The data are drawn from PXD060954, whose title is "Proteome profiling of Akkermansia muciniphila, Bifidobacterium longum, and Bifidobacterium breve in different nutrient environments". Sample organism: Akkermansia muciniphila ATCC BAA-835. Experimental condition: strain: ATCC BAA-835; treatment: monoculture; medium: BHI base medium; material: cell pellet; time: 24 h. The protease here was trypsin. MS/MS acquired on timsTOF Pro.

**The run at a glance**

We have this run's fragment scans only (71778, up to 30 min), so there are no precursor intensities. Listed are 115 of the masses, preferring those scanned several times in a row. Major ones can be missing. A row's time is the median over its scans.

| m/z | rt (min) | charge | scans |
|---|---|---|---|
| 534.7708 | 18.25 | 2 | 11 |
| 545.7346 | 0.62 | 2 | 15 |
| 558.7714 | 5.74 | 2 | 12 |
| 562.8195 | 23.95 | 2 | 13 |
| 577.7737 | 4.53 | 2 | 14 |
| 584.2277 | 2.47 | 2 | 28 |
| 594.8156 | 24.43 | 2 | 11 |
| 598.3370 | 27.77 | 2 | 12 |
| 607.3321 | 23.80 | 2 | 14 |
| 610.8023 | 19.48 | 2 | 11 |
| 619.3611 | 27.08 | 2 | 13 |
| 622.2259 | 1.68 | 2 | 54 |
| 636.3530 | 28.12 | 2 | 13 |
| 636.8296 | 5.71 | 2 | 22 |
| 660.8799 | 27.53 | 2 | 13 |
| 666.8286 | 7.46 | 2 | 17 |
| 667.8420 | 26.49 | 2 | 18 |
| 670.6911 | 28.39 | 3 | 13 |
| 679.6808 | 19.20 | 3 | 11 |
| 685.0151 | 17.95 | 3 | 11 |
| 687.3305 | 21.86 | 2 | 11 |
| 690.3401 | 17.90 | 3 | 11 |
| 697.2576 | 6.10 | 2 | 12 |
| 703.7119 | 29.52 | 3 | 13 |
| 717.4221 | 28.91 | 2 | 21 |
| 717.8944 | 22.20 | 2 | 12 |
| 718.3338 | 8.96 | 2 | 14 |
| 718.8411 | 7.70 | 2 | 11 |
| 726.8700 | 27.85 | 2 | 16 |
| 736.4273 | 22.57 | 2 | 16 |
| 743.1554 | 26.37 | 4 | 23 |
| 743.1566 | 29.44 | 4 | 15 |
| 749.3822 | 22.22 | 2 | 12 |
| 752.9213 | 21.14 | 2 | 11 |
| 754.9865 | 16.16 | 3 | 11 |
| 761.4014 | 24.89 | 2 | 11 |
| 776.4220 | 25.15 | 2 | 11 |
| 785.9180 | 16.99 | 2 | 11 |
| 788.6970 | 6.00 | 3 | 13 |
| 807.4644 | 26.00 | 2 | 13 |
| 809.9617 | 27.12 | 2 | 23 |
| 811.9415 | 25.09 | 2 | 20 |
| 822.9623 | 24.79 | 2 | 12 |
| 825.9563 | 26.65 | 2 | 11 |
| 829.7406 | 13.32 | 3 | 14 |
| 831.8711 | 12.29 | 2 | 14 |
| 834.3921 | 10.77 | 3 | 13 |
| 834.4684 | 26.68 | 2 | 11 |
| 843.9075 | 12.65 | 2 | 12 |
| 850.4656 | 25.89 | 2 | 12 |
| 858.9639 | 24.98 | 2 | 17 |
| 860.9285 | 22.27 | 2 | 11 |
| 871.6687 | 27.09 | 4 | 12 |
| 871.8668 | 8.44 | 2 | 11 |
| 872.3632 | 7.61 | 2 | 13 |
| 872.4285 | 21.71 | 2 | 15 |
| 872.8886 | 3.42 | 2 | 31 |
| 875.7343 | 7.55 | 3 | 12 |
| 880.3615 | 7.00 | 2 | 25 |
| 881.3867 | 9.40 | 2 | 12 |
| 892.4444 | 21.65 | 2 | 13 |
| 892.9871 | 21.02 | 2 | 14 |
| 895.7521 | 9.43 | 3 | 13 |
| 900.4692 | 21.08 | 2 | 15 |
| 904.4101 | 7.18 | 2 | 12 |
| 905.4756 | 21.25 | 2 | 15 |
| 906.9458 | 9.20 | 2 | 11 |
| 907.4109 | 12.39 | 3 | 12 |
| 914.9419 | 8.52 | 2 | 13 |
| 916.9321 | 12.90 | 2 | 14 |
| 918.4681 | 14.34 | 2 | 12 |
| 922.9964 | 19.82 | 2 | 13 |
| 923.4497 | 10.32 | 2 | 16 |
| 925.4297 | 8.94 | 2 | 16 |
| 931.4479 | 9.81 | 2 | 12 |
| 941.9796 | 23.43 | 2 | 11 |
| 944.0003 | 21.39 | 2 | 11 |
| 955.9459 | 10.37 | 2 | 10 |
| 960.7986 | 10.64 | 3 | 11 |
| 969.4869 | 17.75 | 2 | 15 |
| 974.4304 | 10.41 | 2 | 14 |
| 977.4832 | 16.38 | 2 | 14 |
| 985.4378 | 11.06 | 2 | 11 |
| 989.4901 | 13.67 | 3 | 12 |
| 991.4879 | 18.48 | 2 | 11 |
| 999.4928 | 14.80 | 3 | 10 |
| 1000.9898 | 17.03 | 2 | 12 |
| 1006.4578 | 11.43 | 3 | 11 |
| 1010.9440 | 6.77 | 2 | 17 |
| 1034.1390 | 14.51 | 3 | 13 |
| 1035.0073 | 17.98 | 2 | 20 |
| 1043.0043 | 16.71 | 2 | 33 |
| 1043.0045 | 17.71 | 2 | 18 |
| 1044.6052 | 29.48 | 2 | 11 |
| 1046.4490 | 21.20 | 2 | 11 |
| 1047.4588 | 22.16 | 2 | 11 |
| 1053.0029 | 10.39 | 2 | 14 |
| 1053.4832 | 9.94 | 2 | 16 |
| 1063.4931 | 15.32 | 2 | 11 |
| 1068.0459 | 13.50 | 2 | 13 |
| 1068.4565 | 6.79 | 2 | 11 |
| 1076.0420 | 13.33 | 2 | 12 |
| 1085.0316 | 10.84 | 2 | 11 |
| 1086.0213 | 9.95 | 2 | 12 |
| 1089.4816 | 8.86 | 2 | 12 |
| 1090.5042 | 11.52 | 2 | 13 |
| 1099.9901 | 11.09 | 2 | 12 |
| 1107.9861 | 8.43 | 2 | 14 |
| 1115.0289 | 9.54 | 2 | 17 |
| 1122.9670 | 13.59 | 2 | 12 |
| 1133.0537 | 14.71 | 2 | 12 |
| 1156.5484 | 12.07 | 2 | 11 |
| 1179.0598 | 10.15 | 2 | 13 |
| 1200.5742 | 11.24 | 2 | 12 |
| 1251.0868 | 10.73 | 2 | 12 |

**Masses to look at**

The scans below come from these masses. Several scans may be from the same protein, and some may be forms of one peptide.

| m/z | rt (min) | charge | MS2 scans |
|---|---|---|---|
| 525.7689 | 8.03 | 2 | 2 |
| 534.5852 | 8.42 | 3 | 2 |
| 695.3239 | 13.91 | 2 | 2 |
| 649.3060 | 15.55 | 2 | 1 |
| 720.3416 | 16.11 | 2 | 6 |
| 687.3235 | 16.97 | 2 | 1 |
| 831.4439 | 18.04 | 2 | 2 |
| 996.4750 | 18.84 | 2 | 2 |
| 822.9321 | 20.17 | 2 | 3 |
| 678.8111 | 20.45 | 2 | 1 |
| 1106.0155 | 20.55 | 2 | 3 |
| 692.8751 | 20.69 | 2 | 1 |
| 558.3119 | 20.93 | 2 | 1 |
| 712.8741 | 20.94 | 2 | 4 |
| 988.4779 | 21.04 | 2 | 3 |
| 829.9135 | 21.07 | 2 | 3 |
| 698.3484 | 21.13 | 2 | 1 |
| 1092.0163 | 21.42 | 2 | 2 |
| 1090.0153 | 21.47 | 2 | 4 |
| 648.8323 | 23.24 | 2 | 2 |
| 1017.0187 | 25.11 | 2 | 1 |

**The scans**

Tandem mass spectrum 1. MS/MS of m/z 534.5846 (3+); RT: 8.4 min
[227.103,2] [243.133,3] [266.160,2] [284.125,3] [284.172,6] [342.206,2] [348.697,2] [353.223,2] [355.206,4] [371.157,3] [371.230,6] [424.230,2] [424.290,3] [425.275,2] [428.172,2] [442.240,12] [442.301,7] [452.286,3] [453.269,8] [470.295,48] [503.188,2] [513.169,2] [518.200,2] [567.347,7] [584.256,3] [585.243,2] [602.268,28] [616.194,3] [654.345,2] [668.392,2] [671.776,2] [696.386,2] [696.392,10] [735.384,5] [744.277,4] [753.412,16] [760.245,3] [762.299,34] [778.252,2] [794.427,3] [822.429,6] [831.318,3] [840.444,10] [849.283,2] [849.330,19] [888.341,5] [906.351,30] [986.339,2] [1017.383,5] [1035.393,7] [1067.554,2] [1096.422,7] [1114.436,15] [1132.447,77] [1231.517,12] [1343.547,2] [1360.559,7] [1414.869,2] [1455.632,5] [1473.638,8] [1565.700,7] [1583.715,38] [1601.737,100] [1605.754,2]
Fragment annotation:
  284.172 y2
  355.206 y3
  442.240 y4
  602.268 y5
  762.299 y6
  849.330 y7
  906.351 y8
  1035.393 y9
  518.200 y9++
  1132.447 y10
  1231.517 y11
  1360.559 y12
  1473.638 y13
  371.230 b3
  470.295 b4
  567.347 b5
  696.392 b6
  348.697 b6++
  753.412 b7
  840.444 b8
  1455.632 b13
  266.160 y2-H2O
  424.230 y4-H2O
  584.256 y5-H2O
  585.243 y5-NH3
  831.318 y7-H2O
  888.341 y8-H2O
  1017.383 y9-H2O
  1114.436 y10-H2O
  671.776 y12-H2O++
  452.286 b4-H2O
  453.269 b4-NH3
  822.429 b8-H2O
  442.301 a4
  668.392 a6
  1601.737 precursor
  227.103 internal-PE
  243.133 internal-LE
  284.125 internal-PEG
  371.157 internal-PEGS
Best candidate: KLEVPEGSC[Carbamidomethyl]C[Carbamidomethyl]SAHK (confidence 0.99)

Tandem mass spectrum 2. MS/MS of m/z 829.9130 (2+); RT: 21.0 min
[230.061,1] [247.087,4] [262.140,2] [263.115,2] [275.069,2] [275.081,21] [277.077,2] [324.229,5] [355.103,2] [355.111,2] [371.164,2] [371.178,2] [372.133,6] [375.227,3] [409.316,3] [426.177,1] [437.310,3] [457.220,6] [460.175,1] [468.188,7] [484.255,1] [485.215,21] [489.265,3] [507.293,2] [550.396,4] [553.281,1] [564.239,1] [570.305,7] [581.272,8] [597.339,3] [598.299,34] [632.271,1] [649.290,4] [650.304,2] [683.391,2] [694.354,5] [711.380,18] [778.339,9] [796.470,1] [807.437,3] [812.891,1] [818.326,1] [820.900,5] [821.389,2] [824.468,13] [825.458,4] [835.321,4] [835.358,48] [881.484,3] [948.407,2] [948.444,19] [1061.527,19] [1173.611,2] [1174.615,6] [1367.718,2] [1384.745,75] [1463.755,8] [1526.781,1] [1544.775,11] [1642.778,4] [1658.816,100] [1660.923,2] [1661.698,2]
Fragment annotation:
  262.140 y2
  375.227 y3
  489.265 y4
  649.290 y5
  778.339 y6
  835.358 y7
  948.444 y8
  1061.527 y9
  1174.615 y10
  1384.745 y12
  1544.775 y13
  275.081 b2
  372.133 b3
  485.215 b4
  598.299 b5
  711.380 b6
  824.468 b7
  881.484 b8
  632.271 y5-NH3
  818.326 y7-NH3
  1367.718 y12-NH3
  1526.781 y13-H2O
  355.111 b3-NH3
  468.188 b4-NH3
  581.272 b5-NH3
  694.354 b6-NH3
  807.437 b7-NH3
  247.087 a2
  457.220 a4
  570.305 a5
  683.391 a6
  796.470 a7
  820.900 precursor-H2O++
  1658.816 precursor
  324.229 internal-PLI
  437.310 internal-PLIL
  484.255 internal-C[Carbamidomethyl]PLI
  550.396 internal-PLILL
Best candidate: NC[Carbamidomethyl]PLILLGEC[Carbamidomethyl]NLDK (confidence 0.99)

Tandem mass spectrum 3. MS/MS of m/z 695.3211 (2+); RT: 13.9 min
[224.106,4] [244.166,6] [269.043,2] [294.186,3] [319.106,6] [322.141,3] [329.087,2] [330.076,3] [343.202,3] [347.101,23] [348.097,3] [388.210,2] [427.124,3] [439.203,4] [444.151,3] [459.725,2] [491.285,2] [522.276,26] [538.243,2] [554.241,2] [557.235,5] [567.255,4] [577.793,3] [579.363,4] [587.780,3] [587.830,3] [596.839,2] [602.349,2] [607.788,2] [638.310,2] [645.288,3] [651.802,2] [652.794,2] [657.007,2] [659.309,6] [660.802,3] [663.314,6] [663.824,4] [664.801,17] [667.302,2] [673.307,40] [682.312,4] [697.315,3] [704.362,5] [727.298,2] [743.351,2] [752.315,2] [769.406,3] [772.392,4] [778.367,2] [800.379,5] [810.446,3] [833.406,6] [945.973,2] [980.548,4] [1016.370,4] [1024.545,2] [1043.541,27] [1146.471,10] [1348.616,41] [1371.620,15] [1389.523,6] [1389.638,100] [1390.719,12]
Fragment annotation:
  244.166 y2
  704.362 y6
  833.406 y7
  1043.541 y9
  522.276 y9++
  347.101 b3
  444.151 b4
  557.235 b5
  1146.471 b10
  769.406 y7-CH4SO
  577.793 y10-H2O++
  329.087 b3-H2O
  319.106 a3
  1389.638 precursor
Best candidate: C[Carbamidomethyl]GEPLEM[Oxidation]EALPK (confidence 0.90)

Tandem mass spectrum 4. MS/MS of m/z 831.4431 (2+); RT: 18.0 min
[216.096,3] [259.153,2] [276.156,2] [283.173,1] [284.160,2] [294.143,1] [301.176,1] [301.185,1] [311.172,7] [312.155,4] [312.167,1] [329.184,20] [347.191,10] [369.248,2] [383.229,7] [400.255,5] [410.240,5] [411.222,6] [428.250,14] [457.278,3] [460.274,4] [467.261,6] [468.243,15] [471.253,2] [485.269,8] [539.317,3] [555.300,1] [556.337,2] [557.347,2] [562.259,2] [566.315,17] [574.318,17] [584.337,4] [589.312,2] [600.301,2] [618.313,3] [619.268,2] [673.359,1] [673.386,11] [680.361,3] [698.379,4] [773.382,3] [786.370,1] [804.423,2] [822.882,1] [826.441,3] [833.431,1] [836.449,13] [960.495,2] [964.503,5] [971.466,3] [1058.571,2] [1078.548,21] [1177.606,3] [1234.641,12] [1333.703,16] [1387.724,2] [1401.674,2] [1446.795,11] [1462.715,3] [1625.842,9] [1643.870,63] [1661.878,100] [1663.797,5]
Fragment annotation:
  276.156 y2
  347.191 y3
  460.274 y4
  574.318 y5
  673.386 y6
  836.449 y7
  964.503 y8
  1078.548 y9
  1177.606 y10
  589.312 y10++
  1234.641 y11
  1333.703 y12
  1446.795 y13
  216.096 b2
  329.184 b3
  428.250 b4
  485.269 b5
  584.337 b6
  698.379 b7
  826.441 b8
  311.172 b3-H2O
  312.155 b3-NH3
  410.240 b4-H2O
  411.222 b4-NH3
  467.261 b5-H2O
  468.243 b5-NH3
  680.361 b7-H2O
  301.185 a3
  400.255 a4
  457.278 a5
  1661.878 precursor
  369.248 internal-IVGV
Best candidate: QSIVGVNQYVNLAEK (confidence 0.99)

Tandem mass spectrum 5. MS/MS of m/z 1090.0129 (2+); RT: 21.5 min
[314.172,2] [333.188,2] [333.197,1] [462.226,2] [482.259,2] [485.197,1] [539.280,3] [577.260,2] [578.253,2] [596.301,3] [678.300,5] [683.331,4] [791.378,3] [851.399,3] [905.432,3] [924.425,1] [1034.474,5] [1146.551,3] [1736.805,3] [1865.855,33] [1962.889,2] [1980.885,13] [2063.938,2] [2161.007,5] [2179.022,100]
Fragment annotation:
  333.188 y3
  462.226 y4
  577.260 y5
  678.300 y6
  791.378 y7
  905.432 y8
  1034.474 y9
  1865.855 y17
  1980.885 y18
  314.172 b3
  482.259 b5
  539.280 b6
  596.301 b7
  683.331 b8
  924.425 y17-H2O++
  1962.889 y18-H2O
  851.399 b9-H2O
  2179.022 precursor
Best candidate: VVDPAGGSWYLENLTDEASR (confidence 0.99)

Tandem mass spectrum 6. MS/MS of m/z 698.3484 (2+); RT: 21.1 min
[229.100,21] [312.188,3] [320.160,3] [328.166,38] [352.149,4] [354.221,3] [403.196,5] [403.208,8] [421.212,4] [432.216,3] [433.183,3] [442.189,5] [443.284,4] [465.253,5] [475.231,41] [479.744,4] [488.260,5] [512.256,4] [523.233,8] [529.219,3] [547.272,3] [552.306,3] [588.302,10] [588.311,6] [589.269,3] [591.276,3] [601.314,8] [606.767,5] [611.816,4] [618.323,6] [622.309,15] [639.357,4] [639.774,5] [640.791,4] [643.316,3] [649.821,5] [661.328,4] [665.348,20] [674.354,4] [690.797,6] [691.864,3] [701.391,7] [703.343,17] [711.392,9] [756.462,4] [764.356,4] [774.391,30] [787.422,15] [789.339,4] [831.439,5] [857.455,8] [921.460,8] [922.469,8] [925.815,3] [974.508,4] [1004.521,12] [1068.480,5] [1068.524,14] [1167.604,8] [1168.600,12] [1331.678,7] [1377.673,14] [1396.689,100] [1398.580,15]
Fragment annotation:
  703.343 y6
  774.391 y7
  921.460 y8
  1068.524 y9
  1167.604 y10
  649.821 y11++
  229.100 b2
  328.166 b3
  475.231 b4
  622.309 b5
  639.357 y6-CH4SO
  857.455 y8-CH4SO
  1004.521 y9-CH4SO
  922.469 y8 iso1
  1168.600 y10 iso1
Best candidate: PMVFFANM[Oxidation]GPLR (confidence 0.98)

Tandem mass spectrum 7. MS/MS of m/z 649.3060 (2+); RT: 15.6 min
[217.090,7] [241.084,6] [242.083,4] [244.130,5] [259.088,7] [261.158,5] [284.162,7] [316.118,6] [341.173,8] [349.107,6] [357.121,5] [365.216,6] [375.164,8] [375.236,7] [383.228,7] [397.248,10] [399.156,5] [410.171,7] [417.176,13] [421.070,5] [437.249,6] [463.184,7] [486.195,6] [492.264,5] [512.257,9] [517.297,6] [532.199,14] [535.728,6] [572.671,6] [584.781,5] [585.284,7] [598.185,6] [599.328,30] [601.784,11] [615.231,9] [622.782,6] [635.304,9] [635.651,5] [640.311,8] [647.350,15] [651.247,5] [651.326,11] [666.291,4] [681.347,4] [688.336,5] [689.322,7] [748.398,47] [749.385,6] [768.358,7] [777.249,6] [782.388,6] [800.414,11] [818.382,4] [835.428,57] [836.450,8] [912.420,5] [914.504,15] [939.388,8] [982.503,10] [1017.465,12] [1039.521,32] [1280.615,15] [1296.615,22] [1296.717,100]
Fragment annotation:
  261.158 y2
  647.350 y5
  748.398 y6
  835.428 y7
  982.503 y8
  1039.521 y9
  584.781 y10++
  259.088 b2
  316.118 b3
  463.184 b4
  244.130 y2-NH3
  241.084 b2-H2O
  532.199 b5-H2O
  640.311 precursor-H2O++
  585.284 y10++ iso1
Best candidate: EEGFSTC[Carbamidomethyl]LINK (confidence 0.99)

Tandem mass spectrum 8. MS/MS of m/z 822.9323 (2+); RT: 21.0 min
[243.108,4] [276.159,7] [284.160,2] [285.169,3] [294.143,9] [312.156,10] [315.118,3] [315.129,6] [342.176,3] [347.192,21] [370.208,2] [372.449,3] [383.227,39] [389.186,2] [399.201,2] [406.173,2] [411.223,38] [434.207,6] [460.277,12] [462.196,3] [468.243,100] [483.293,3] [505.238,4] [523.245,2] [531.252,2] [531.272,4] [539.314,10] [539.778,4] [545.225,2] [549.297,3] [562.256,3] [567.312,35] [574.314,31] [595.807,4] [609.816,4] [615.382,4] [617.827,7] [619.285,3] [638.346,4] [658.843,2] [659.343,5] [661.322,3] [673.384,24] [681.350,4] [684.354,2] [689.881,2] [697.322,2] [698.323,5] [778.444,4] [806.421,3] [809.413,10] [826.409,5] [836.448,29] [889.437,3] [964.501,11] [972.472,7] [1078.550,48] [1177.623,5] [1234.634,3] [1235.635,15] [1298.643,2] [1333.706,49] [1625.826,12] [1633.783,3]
Relative to scan 4, the neutral mass is about 17.02 Da lighter. Shared peaks include that scan's y5, y6, y7, y8, y9, y10, y11 and y12. Moved by the same mass: scan 4's b3 to 312.156, b4 to 411.223, b5 to 468.243, b6 to 567.312, b7 to 681.350.
Fragment annotation:
  276.159 y2
  347.192 y3
  460.277 y4
  574.314 y5
  673.384 y6
  836.448 y7
  964.501 y8
  1078.550 y9
  539.778 y9++
  1177.623 y10
  1234.634 y11
  617.827 y11++
  1333.706 y12
  312.156 b3
  411.223 b4
  468.243 b5
  567.312 b6
  681.350 b7
  809.413 b8
  972.472 b9
  531.272 y9-NH3++
  658.843 y12-NH3++
  294.143 b3-H2O
  549.297 b6-H2O
  284.160 a3
  383.227 a4
  539.314 a6
  243.108 internal-NQ
  342.176 internal-VNQ
  370.208 internal-VGVN
  406.173 internal-NQY
  505.238 internal-VNQY
Best candidate: [Gln->pyro-Glu]-QSIVGVNQYVNLAEK (confidence 0.99)

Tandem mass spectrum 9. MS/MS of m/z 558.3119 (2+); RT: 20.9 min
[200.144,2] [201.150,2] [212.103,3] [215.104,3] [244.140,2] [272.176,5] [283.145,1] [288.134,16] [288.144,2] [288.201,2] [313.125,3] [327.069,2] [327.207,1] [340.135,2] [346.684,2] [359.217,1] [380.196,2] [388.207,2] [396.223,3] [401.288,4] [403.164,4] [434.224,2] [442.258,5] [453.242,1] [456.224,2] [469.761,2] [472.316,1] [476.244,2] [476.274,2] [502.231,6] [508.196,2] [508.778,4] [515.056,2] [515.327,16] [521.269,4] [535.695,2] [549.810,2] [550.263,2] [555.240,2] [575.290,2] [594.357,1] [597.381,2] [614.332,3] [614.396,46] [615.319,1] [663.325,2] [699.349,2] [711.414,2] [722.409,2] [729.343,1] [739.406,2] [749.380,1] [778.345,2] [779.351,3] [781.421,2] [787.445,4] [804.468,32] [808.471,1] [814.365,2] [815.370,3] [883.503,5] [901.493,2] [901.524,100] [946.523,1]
Fragment annotation:
  288.201 y2
  401.288 y3
  515.327 y4
  614.396 y5
  804.468 y6
  901.524 y7
  508.778 y8++
  215.104 b2
  502.231 b4
  787.445 y6-NH3
  288.134 internal-PW[Trp->Kynurenin]
  614.332 internal-PW[Trp->Kynurenin]VNL
Best candidate: VDPW[Trp->Kynurenin]VNLLR (confidence 0.90)

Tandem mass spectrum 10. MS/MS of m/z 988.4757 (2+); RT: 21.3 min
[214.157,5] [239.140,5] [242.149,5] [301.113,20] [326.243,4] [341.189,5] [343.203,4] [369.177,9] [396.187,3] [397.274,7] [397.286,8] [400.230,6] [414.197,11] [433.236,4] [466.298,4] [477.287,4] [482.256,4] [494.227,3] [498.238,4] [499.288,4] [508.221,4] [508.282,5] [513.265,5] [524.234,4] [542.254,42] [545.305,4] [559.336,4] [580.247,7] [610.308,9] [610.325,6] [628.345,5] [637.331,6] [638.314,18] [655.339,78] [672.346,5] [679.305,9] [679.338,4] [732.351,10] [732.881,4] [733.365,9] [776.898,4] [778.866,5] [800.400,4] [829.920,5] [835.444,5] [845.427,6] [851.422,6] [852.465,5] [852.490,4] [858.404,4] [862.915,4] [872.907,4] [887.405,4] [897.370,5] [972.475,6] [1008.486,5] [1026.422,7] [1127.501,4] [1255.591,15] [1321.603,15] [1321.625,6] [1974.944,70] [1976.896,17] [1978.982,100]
Fragment annotation:
  580.247 y5
  679.305 y6
  897.370 y8
  1026.422 y9
  1321.603 y12
  301.113 b3
  414.197 b4
  542.254 b5
  655.339 b6
  396.187 b4-H2O
  637.331 b6-H2O
  638.314 b6-NH3
Best candidate: NADIQLPVVEMSVDSAC[Carbamidomethyl]K (confidence 0.90)

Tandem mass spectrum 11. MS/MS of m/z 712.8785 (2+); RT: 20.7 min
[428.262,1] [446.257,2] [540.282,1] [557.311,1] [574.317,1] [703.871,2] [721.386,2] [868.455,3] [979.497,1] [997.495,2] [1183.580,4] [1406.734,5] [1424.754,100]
Fragment annotation:
  446.257 y4
  574.317 y5
  721.386 y6
  868.455 y7
  997.495 y8
  1183.580 y9
  428.262 b3
  557.311 b4
  979.497 b7
  540.282 b4-NH3
  703.871 precursor-H2O++
  1424.754 precursor
Best candidate: KIWEFFQGIEK (confidence 0.99)

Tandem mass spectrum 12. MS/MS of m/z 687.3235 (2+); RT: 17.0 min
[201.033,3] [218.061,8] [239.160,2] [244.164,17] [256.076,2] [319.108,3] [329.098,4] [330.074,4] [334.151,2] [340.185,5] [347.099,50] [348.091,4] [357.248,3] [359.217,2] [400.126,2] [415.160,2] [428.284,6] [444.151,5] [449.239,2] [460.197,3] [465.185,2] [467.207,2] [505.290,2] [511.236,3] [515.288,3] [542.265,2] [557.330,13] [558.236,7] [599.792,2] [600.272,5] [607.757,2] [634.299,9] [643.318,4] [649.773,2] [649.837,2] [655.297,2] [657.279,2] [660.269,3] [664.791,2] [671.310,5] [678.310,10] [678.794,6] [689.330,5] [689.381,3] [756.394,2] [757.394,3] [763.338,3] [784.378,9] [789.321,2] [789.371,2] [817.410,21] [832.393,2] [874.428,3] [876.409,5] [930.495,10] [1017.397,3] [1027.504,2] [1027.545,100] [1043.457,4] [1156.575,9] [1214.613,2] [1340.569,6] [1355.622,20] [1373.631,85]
Compared with scan 3, the neutral mass is about 16.00 Da lighter. The peaks in common include that scan's b3, b4 and y2. Moved by the same mass: scan 3's y7 to 817.410, y9 to 1027.545.
Fragment annotation:
  244.164 y2
  357.248 y3
  428.284 y4
  557.330 y5
  817.410 y7
  930.495 y8
  1027.545 y9
  1156.575 y10
  218.061 b2
  347.099 b3
  444.151 b4
  1017.397 b9
  319.108 a3
  678.310 precursor-H2O++
  1373.631 precursor
  340.185 internal-EPL
Best candidate: C[Carbamidomethyl]GEPLEMEALPK (confidence 0.99)

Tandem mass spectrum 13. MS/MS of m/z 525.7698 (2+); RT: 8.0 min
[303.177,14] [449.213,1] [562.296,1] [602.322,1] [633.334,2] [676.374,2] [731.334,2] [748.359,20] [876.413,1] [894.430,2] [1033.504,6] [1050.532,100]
Fragment annotation:
  303.177 y2
  602.322 y5
  894.430 y7
  449.213 b3
  562.296 b4
  633.334 b5
  748.359 b6
  876.413 b7
  731.334 b6-NH3
  1050.532 precursor
Best candidate: RYELADQR (confidence 0.99)

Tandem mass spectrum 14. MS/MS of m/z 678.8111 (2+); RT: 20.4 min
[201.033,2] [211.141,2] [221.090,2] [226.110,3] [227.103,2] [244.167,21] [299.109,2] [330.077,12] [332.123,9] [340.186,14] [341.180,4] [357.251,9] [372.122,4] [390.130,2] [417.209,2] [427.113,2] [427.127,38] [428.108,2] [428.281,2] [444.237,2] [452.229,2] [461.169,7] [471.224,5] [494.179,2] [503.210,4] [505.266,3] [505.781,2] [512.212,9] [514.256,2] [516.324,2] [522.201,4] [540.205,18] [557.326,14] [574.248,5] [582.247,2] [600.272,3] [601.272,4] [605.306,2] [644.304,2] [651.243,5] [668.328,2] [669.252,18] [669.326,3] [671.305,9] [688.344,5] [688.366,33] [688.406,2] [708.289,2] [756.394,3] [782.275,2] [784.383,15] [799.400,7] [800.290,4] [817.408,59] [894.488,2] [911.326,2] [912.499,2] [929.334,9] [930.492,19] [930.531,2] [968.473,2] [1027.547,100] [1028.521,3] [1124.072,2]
Relative to scan 12, this peptide measures about 17.02 Da lighter. Shared peaks include that scan's y2, y3, y4, y5, y7, y8 and y9. Shifted by that mass: that scan's b2 to 201.033, b3 to 330.077, b4 to 427.127.
Fragment annotation:
  244.167 y2
  357.251 y3
  428.281 y4
  557.326 y5
  688.366 y6
  817.408 y7
  930.492 y8
  1027.547 y9
  201.033 b2
  330.077 b3
  427.127 b4
  540.205 b5
  669.252 b6
  800.290 b7
  929.334 b8
  799.400 y7-H2O
  505.266 y9-H2O++
  522.201 b5-H2O
  651.243 b6-H2O
  782.275 b7-H2O
  911.326 b8-H2O
  512.212 a5
  211.141 internal-PL
  227.103 internal-EP
  340.186 internal-EPL
  372.122 internal-EME-H2O
  390.130 internal-EME
  461.169 internal-EMEA
  471.224 internal-PLEM
  671.305 internal-PLEMEA
Best candidate: C[Pyro-carbamidomethyl]GEPLEMEALPK (confidence 0.70)

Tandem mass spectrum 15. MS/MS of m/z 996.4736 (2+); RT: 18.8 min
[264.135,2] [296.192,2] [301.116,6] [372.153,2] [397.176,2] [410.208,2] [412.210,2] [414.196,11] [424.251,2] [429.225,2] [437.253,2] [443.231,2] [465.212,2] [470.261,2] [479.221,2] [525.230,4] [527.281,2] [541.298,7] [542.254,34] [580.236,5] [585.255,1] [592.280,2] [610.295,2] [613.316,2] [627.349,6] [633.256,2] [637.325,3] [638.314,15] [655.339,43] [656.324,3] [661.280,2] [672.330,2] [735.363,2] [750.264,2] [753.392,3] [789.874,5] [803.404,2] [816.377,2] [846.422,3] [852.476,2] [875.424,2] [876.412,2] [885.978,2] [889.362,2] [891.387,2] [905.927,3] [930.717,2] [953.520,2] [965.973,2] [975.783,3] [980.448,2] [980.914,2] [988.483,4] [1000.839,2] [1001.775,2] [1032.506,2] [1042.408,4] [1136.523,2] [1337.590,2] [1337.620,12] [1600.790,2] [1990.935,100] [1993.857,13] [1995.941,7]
Compared with scan 10, the neutral mass is about 16.00 Da heavier. Recurring here: that scan's b3, b4, b5, b6 and y5. Moved by the same mass: scan 10's y9 to 1042.408, y12 to 1337.620.
Fragment annotation:
  465.212 y4
  580.236 y5
  1042.408 y9
  1337.620 y12
  789.874 y14++
  846.422 y15++
  301.116 b3
  414.196 b4
  542.254 b5
  655.339 b6
  397.176 b4-NH3
  525.230 b5-NH3
  637.325 b6-H2O
  638.314 b6-NH3
  735.363 b7-NH3
  470.261 internal-DIQL
Best candidate: NADIQLPVVEM[Oxidation]SVDSAC[Carbamidomethyl]K (confidence 0.90)

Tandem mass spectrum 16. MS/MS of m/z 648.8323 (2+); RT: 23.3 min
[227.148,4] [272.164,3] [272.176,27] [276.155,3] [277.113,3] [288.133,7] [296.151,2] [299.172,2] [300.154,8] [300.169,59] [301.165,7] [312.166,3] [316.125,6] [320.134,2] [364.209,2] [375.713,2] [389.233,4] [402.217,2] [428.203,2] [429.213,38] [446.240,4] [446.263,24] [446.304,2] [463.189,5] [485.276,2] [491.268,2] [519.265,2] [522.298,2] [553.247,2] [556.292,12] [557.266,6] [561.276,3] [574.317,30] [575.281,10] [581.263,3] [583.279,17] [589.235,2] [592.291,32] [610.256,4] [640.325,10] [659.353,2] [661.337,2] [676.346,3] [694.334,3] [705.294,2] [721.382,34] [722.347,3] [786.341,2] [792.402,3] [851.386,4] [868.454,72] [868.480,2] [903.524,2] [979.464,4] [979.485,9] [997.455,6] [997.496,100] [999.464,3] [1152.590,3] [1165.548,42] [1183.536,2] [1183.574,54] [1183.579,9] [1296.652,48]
Against scan 11, this peptide measures about 128.09 Da lighter. Recurring here: that scan's y4, y5, y6, y7, y8 and y9. Moved by the same mass: that scan's b3 to 300.169 (b2 here), b4 to 429.213 (b3 here).
Fragment annotation:
  276.155 y2
  389.233 y3
  446.263 y4
  574.317 y5
  721.382 y6
  868.454 y7
  997.496 y8
  1183.579 y9
  592.291 y9++
  300.169 b2
  429.213 b3
  979.485 y8-H2O
  583.279 y9-H2O++
  272.176 a2
  640.325 precursor-NH3++
  1296.652 precursor
  299.172 internal-QGI
  300.154 internal-GIE
  446.240 internal-FQGI
Best candidate: IWEFFQGIEK (confidence 0.99)

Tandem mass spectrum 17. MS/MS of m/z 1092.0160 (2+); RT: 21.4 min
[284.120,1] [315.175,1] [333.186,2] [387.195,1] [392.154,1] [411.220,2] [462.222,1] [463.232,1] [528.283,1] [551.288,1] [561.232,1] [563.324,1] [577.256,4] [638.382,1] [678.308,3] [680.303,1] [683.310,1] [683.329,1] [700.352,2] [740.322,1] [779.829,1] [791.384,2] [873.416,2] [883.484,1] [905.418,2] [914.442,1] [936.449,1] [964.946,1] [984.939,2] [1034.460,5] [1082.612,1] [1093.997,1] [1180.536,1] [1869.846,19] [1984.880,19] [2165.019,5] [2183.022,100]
Relative to scan 5, the neutral mass is about 4.01 Da heavier. Recurring here: that scan's b8, y3, y4, y5, y6, y7, y8 and y9. Moved by the same mass: scan 5's y17 to 1869.846, y18 to 1984.880.
Fragment annotation:
  333.186 y3
  462.222 y4
  577.256 y5
  678.308 y6
  791.384 y7
  905.418 y8
  1034.460 y9
  1869.846 y17
  1984.880 y18
  411.220 b4
  683.329 b8
  873.416 b9
  315.175 y3-H2O
  2183.022 precursor
  284.120 internal-DPA
  392.154 internal-GGSW[Trp->Kynurenin]
Best candidate: VVDPAGGSW[Trp->Kynurenin]YLENLTDEASR (confidence 0.90)

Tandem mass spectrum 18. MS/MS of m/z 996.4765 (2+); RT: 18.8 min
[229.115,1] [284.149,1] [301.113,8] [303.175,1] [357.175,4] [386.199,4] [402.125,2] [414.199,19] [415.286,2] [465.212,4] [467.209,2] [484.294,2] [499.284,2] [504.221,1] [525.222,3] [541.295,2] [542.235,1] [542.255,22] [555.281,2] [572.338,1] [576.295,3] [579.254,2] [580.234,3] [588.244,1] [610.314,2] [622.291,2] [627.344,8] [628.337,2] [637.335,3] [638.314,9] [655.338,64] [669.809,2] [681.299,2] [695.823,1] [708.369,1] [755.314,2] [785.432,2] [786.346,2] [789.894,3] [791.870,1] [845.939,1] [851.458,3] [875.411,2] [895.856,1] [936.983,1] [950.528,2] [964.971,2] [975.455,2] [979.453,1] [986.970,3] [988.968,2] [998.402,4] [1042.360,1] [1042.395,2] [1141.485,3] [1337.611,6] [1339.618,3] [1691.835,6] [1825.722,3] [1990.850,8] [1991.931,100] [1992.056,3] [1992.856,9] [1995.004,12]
The same precursor as scan 15 and at about the same time. The peaks in common include that scan's b3, b4, b5, b6, y4, y5 and y12.
Fragment annotation:
  465.212 y4
  580.234 y5
  1141.485 y10
  1337.611 y12
  1691.835 y15
  301.113 b3
  414.199 b4
  542.255 b5
  655.338 b6
  851.458 b8
  950.528 b9
  525.222 b5-NH3
  637.335 b6-H2O
  638.314 b6-NH3
  386.199 a4
  627.344 a6
  1991.931 precursor
  357.175 internal-DIQ
Best candidate: NADIQLPVVEM[Oxidation]SVDSAC[Carbamidomethyl]K (confidence 0.90)

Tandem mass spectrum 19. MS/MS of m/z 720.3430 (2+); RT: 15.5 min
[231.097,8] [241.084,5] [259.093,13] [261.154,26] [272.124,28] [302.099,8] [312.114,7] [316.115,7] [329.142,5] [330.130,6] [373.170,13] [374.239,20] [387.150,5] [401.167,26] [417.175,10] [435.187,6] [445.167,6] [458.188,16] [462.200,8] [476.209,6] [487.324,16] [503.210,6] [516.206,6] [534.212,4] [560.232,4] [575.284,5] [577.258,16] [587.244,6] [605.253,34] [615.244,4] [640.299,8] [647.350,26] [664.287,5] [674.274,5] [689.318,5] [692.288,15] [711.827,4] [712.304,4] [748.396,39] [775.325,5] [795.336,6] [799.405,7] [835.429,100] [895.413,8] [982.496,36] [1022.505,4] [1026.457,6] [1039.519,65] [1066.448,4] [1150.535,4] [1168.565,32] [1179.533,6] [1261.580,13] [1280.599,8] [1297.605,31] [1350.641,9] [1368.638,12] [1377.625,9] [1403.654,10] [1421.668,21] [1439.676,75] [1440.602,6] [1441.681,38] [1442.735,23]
Against scan 7, this peptide measures about 142.07 Da heavier. The peaks in common include scan 7's y2, y5, y6, y7, y8 and y9. Shifted by that mass: that scan's b2 to 401.167 (b4 here), b3 to 458.188 (b5 here), b4 to 605.253 (b6 here).
Fragment annotation:
  261.154 y2
  374.239 y3
  487.324 y4
  647.350 y5
  748.396 y6
  835.429 y7
  982.496 y8
  1039.519 y9
  1168.565 y10
  1297.605 y11
  1368.638 y12
  272.124 b3
  401.167 b4
  458.188 b5
  605.253 b6
  692.288 b7
  1066.448 b10
  1179.533 b11
  1022.505 y9-NH3
  1150.535 y10-H2O
  1280.599 y11-NH3
  640.299 y11-H2O++
  1350.641 y12-H2O
  587.244 b6-H2O
  674.274 b7-H2O
  775.325 b8-H2O
  373.170 a4
  577.258 a6
  664.287 a7
  711.827 precursor-NH3++
  1439.676 precursor
  231.097 internal-EE-CO
  259.093 internal-EE
  316.115 internal-EEG
  330.130 internal-AEE
  387.150 internal-AEEG
  462.200 internal-STC[Carbamidomethyl]L
Best candidate: AAEEGFSTC[Carbamidomethyl]LINK (confidence 0.99)

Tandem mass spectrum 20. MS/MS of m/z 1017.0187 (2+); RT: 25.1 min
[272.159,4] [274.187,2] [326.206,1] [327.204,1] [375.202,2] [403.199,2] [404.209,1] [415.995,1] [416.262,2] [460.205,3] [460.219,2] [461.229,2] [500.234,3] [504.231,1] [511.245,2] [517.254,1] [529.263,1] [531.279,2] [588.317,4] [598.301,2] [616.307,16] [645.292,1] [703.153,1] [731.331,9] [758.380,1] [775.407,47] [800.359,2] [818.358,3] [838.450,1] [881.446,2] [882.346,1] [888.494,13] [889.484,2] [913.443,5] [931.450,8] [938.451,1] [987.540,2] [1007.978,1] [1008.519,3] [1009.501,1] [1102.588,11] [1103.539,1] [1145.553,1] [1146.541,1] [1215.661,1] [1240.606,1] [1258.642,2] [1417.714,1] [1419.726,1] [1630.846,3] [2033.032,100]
Fragment annotation:
  274.187 y2
  416.262 y4
  531.279 y5
  775.407 y7
  888.494 y8
  1102.588 y10
  1215.661 y11
  1417.714 y13
  1630.846 y16
  881.446 y17++
  272.159 b3
  403.199 b4
  460.219 b5
  517.254 b6
  616.307 b7
  731.331 b8
  818.358 b9
  931.450 b10
  1145.553 b12
  1258.642 b13
  758.380 y7-NH3
  598.301 b7-H2O
  800.359 b9-H2O
  913.443 b10-H2O
  1240.606 b13-H2O
  375.202 a4
  588.317 a7
  1008.519 precursor-NH3++
  2033.032 precursor
Best candidate: SAIMGGVDSIDVLPFDAAVR (confidence 0.99)

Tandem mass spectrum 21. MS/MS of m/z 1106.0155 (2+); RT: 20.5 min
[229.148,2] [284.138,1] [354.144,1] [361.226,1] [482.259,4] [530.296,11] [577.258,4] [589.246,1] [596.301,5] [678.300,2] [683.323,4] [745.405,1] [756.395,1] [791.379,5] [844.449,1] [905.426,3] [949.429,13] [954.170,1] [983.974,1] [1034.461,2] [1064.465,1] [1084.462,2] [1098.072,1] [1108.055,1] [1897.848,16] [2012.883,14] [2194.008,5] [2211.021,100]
Compared with scan 5, the neutral mass is about 32.01 Da heavier. The peaks in common include scan 5's b5, b7, b8, y5, y6, y7, y8 and y9. Shifted by that mass: scan 5's y17 to 1897.848, y18 to 2012.883.
Fragment annotation:
  577.258 y5
  678.300 y6
  791.379 y7
  905.426 y8
  1034.461 y9
  1897.848 y17
  949.429 y17++
  2012.883 y18
  482.259 b5
  596.301 b7
  683.323 b8
  1064.465 b10
  2211.021 precursor
Best candidate: VVDPAGGSW[Dioxidation]YLENLTDEASR (confidence 0.85)

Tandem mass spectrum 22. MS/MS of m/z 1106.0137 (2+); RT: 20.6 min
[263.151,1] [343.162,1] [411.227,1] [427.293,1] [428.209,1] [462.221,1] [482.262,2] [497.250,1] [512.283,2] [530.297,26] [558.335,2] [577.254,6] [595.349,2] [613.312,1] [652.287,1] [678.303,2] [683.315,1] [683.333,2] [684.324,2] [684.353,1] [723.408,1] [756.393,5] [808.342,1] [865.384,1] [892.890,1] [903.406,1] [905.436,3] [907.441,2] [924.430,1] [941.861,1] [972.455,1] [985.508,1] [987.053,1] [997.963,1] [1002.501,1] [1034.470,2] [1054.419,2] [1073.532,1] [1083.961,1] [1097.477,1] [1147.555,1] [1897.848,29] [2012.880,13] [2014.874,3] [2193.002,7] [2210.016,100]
Same precursor as scan 21 and at about the same time. The peaks in common include that scan's b5, b8, y5, y6, y8, y9, y17 and y18.
Fragment annotation:
  577.254 y5
  678.303 y6
  905.436 y8
  1034.470 y9
  1147.555 y10
  865.384 y15++
  1897.848 y17
  2012.880 y18
  411.227 b4
  482.262 b5
  683.333 b8
Best candidate: VVDPAGGSW[Dioxidation]YLENLTDEASR (confidence 0.90)

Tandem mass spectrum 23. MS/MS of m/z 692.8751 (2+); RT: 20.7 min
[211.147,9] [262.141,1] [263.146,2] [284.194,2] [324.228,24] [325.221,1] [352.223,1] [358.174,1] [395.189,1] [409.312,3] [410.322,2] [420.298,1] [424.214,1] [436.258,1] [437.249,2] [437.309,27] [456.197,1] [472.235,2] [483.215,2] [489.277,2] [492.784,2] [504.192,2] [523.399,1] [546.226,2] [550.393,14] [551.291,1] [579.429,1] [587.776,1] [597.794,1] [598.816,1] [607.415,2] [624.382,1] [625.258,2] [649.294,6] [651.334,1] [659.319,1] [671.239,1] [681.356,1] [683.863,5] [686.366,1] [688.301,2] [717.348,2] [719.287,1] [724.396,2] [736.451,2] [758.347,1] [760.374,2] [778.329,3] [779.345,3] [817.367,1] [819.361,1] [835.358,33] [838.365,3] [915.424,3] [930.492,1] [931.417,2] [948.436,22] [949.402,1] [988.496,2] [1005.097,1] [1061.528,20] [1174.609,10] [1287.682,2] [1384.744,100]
Relative to scan 2, the neutral mass is about 274.08 Da lighter. Recurring here: that scan's y2, y5, y6, y7, y8, y9 and y10. Moved by the same mass: that scan's b5 to 324.228 (b3 here), b6 to 437.309 (b4 here), b7 to 550.393 (b5 here), b8 to 607.415 (b6 here).
Fragment annotation:
  262.141 y2
  649.294 y5
  778.329 y6
  835.358 y7
  948.436 y8
  1061.528 y9
  1174.609 y10
  1287.682 y11
  211.147 b2
  324.228 b3
  437.309 b4
  550.393 b5
  607.415 b6
  736.451 b7
  472.235 y4-NH3
  931.417 y8-NH3
  409.312 a4
  683.863 precursor-H2O++
  1384.744 precursor
  284.194 internal-LLG
Best candidate: PLILLGEC[Carbamidomethyl]NLDK (confidence 0.99)

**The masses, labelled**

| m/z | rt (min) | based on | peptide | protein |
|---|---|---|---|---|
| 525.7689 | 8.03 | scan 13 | RYELADQR | Methylmalonyl-CoA mutase (B2UNS9) |
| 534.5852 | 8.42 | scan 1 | KLEVPEGSC[Carbamidomethyl]C[Carbamidomethyl]SAHK | Methylmalonyl-CoA mutase (B2UNS9) |
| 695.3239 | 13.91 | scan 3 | C[Carbamidomethyl]GEPLEM[Oxidation]EALPK | Methylmalonyl-CoA mutase (B2UNS9) |
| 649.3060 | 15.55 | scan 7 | EEGFSTC[Carbamidomethyl]LINK | Methylmalonyl-CoA mutase (B2UNS9) |
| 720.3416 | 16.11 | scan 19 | AAEEGFSTC[Carbamidomethyl]LINK | Methylmalonyl-CoA mutase (B2UNS9) |
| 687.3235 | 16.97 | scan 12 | C[Carbamidomethyl]GEPLEMEALPK | Methylmalonyl-CoA mutase (B2UNS9) |
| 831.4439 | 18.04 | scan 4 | QSIVGVNQYVNLAEK | Methylmalonyl-CoA mutase (B2UNS9) |
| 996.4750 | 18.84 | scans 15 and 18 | NADIQLPVVEM[Oxidation]SVDSAC[Carbamidomethyl]K | Methylmalonyl-CoA mutase (B2UNS9) |
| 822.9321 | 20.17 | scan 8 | [Gln->pyro-Glu]-QSIVGVNQYVNLAEK | Methylmalonyl-CoA mutase (B2UNS9) |
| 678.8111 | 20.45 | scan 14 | C[Pyro-carbamidomethyl]GEPLEMEALPK (uncertain) | Methylmalonyl-CoA mutase (B2UNS9), if the peptide is right |
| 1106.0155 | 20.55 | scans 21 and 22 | VVDPAGGSW[Dioxidation]YLENLTDEASR | Methylmalonyl-CoA mutase (B2UNS9) |
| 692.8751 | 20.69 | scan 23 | PLILLGEC[Carbamidomethyl]NLDK | Methylmalonyl-CoA mutase (B2UNS9) |
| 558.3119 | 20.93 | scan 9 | VDPW[Trp->Kynurenin]VNLLR | Methylmalonyl-CoA mutase (B2UNS9) |
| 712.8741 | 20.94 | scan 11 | KIWEFFQGIEK | Methylmalonyl-CoA mutase (B2UNS9) |
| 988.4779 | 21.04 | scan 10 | NADIQLPVVEMSVDSAC[Carbamidomethyl]K | Methylmalonyl-CoA mutase (B2UNS9) |
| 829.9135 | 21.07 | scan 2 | NC[Carbamidomethyl]PLILLGEC[Carbamidomethyl]NLDK | Methylmalonyl-CoA mutase (B2UNS9) |
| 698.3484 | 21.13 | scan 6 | PMVFFANM[Oxidation]GPLR | Methylmalonyl-CoA mutase (B2UNS9) |
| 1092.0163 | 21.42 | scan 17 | VVDPAGGSW[Trp->Kynurenin]YLENLTDEASR | Methylmalonyl-CoA mutase (B2UNS9) |
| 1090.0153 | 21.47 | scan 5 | VVDPAGGSWYLENLTDEASR | Methylmalonyl-CoA mutase (B2UNS9) |
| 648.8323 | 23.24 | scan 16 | IWEFFQGIEK | Methylmalonyl-CoA mutase (B2UNS9) |
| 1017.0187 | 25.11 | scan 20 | SAIMGGVDSIDVLPFDAAVR | Methylmalonyl-CoA mutase (B2UNS9) |

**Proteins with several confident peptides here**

- Scans 1, 2, 3, 4, 5, 6, 7, 8, 9, 10, 11, 12, 13, 15, 16, 17, 18, 19, 20, 21, 22 and 23: 15 peptides of Methylmalonyl-CoA mutase (Amuc_1984, B2UNS9). These scans cover residues 325-333, 340-359, 371-415, 439-446, 448-476, 483-513, 523-534 and 559-570 of its 684 residues. Scan 14 may belong here too.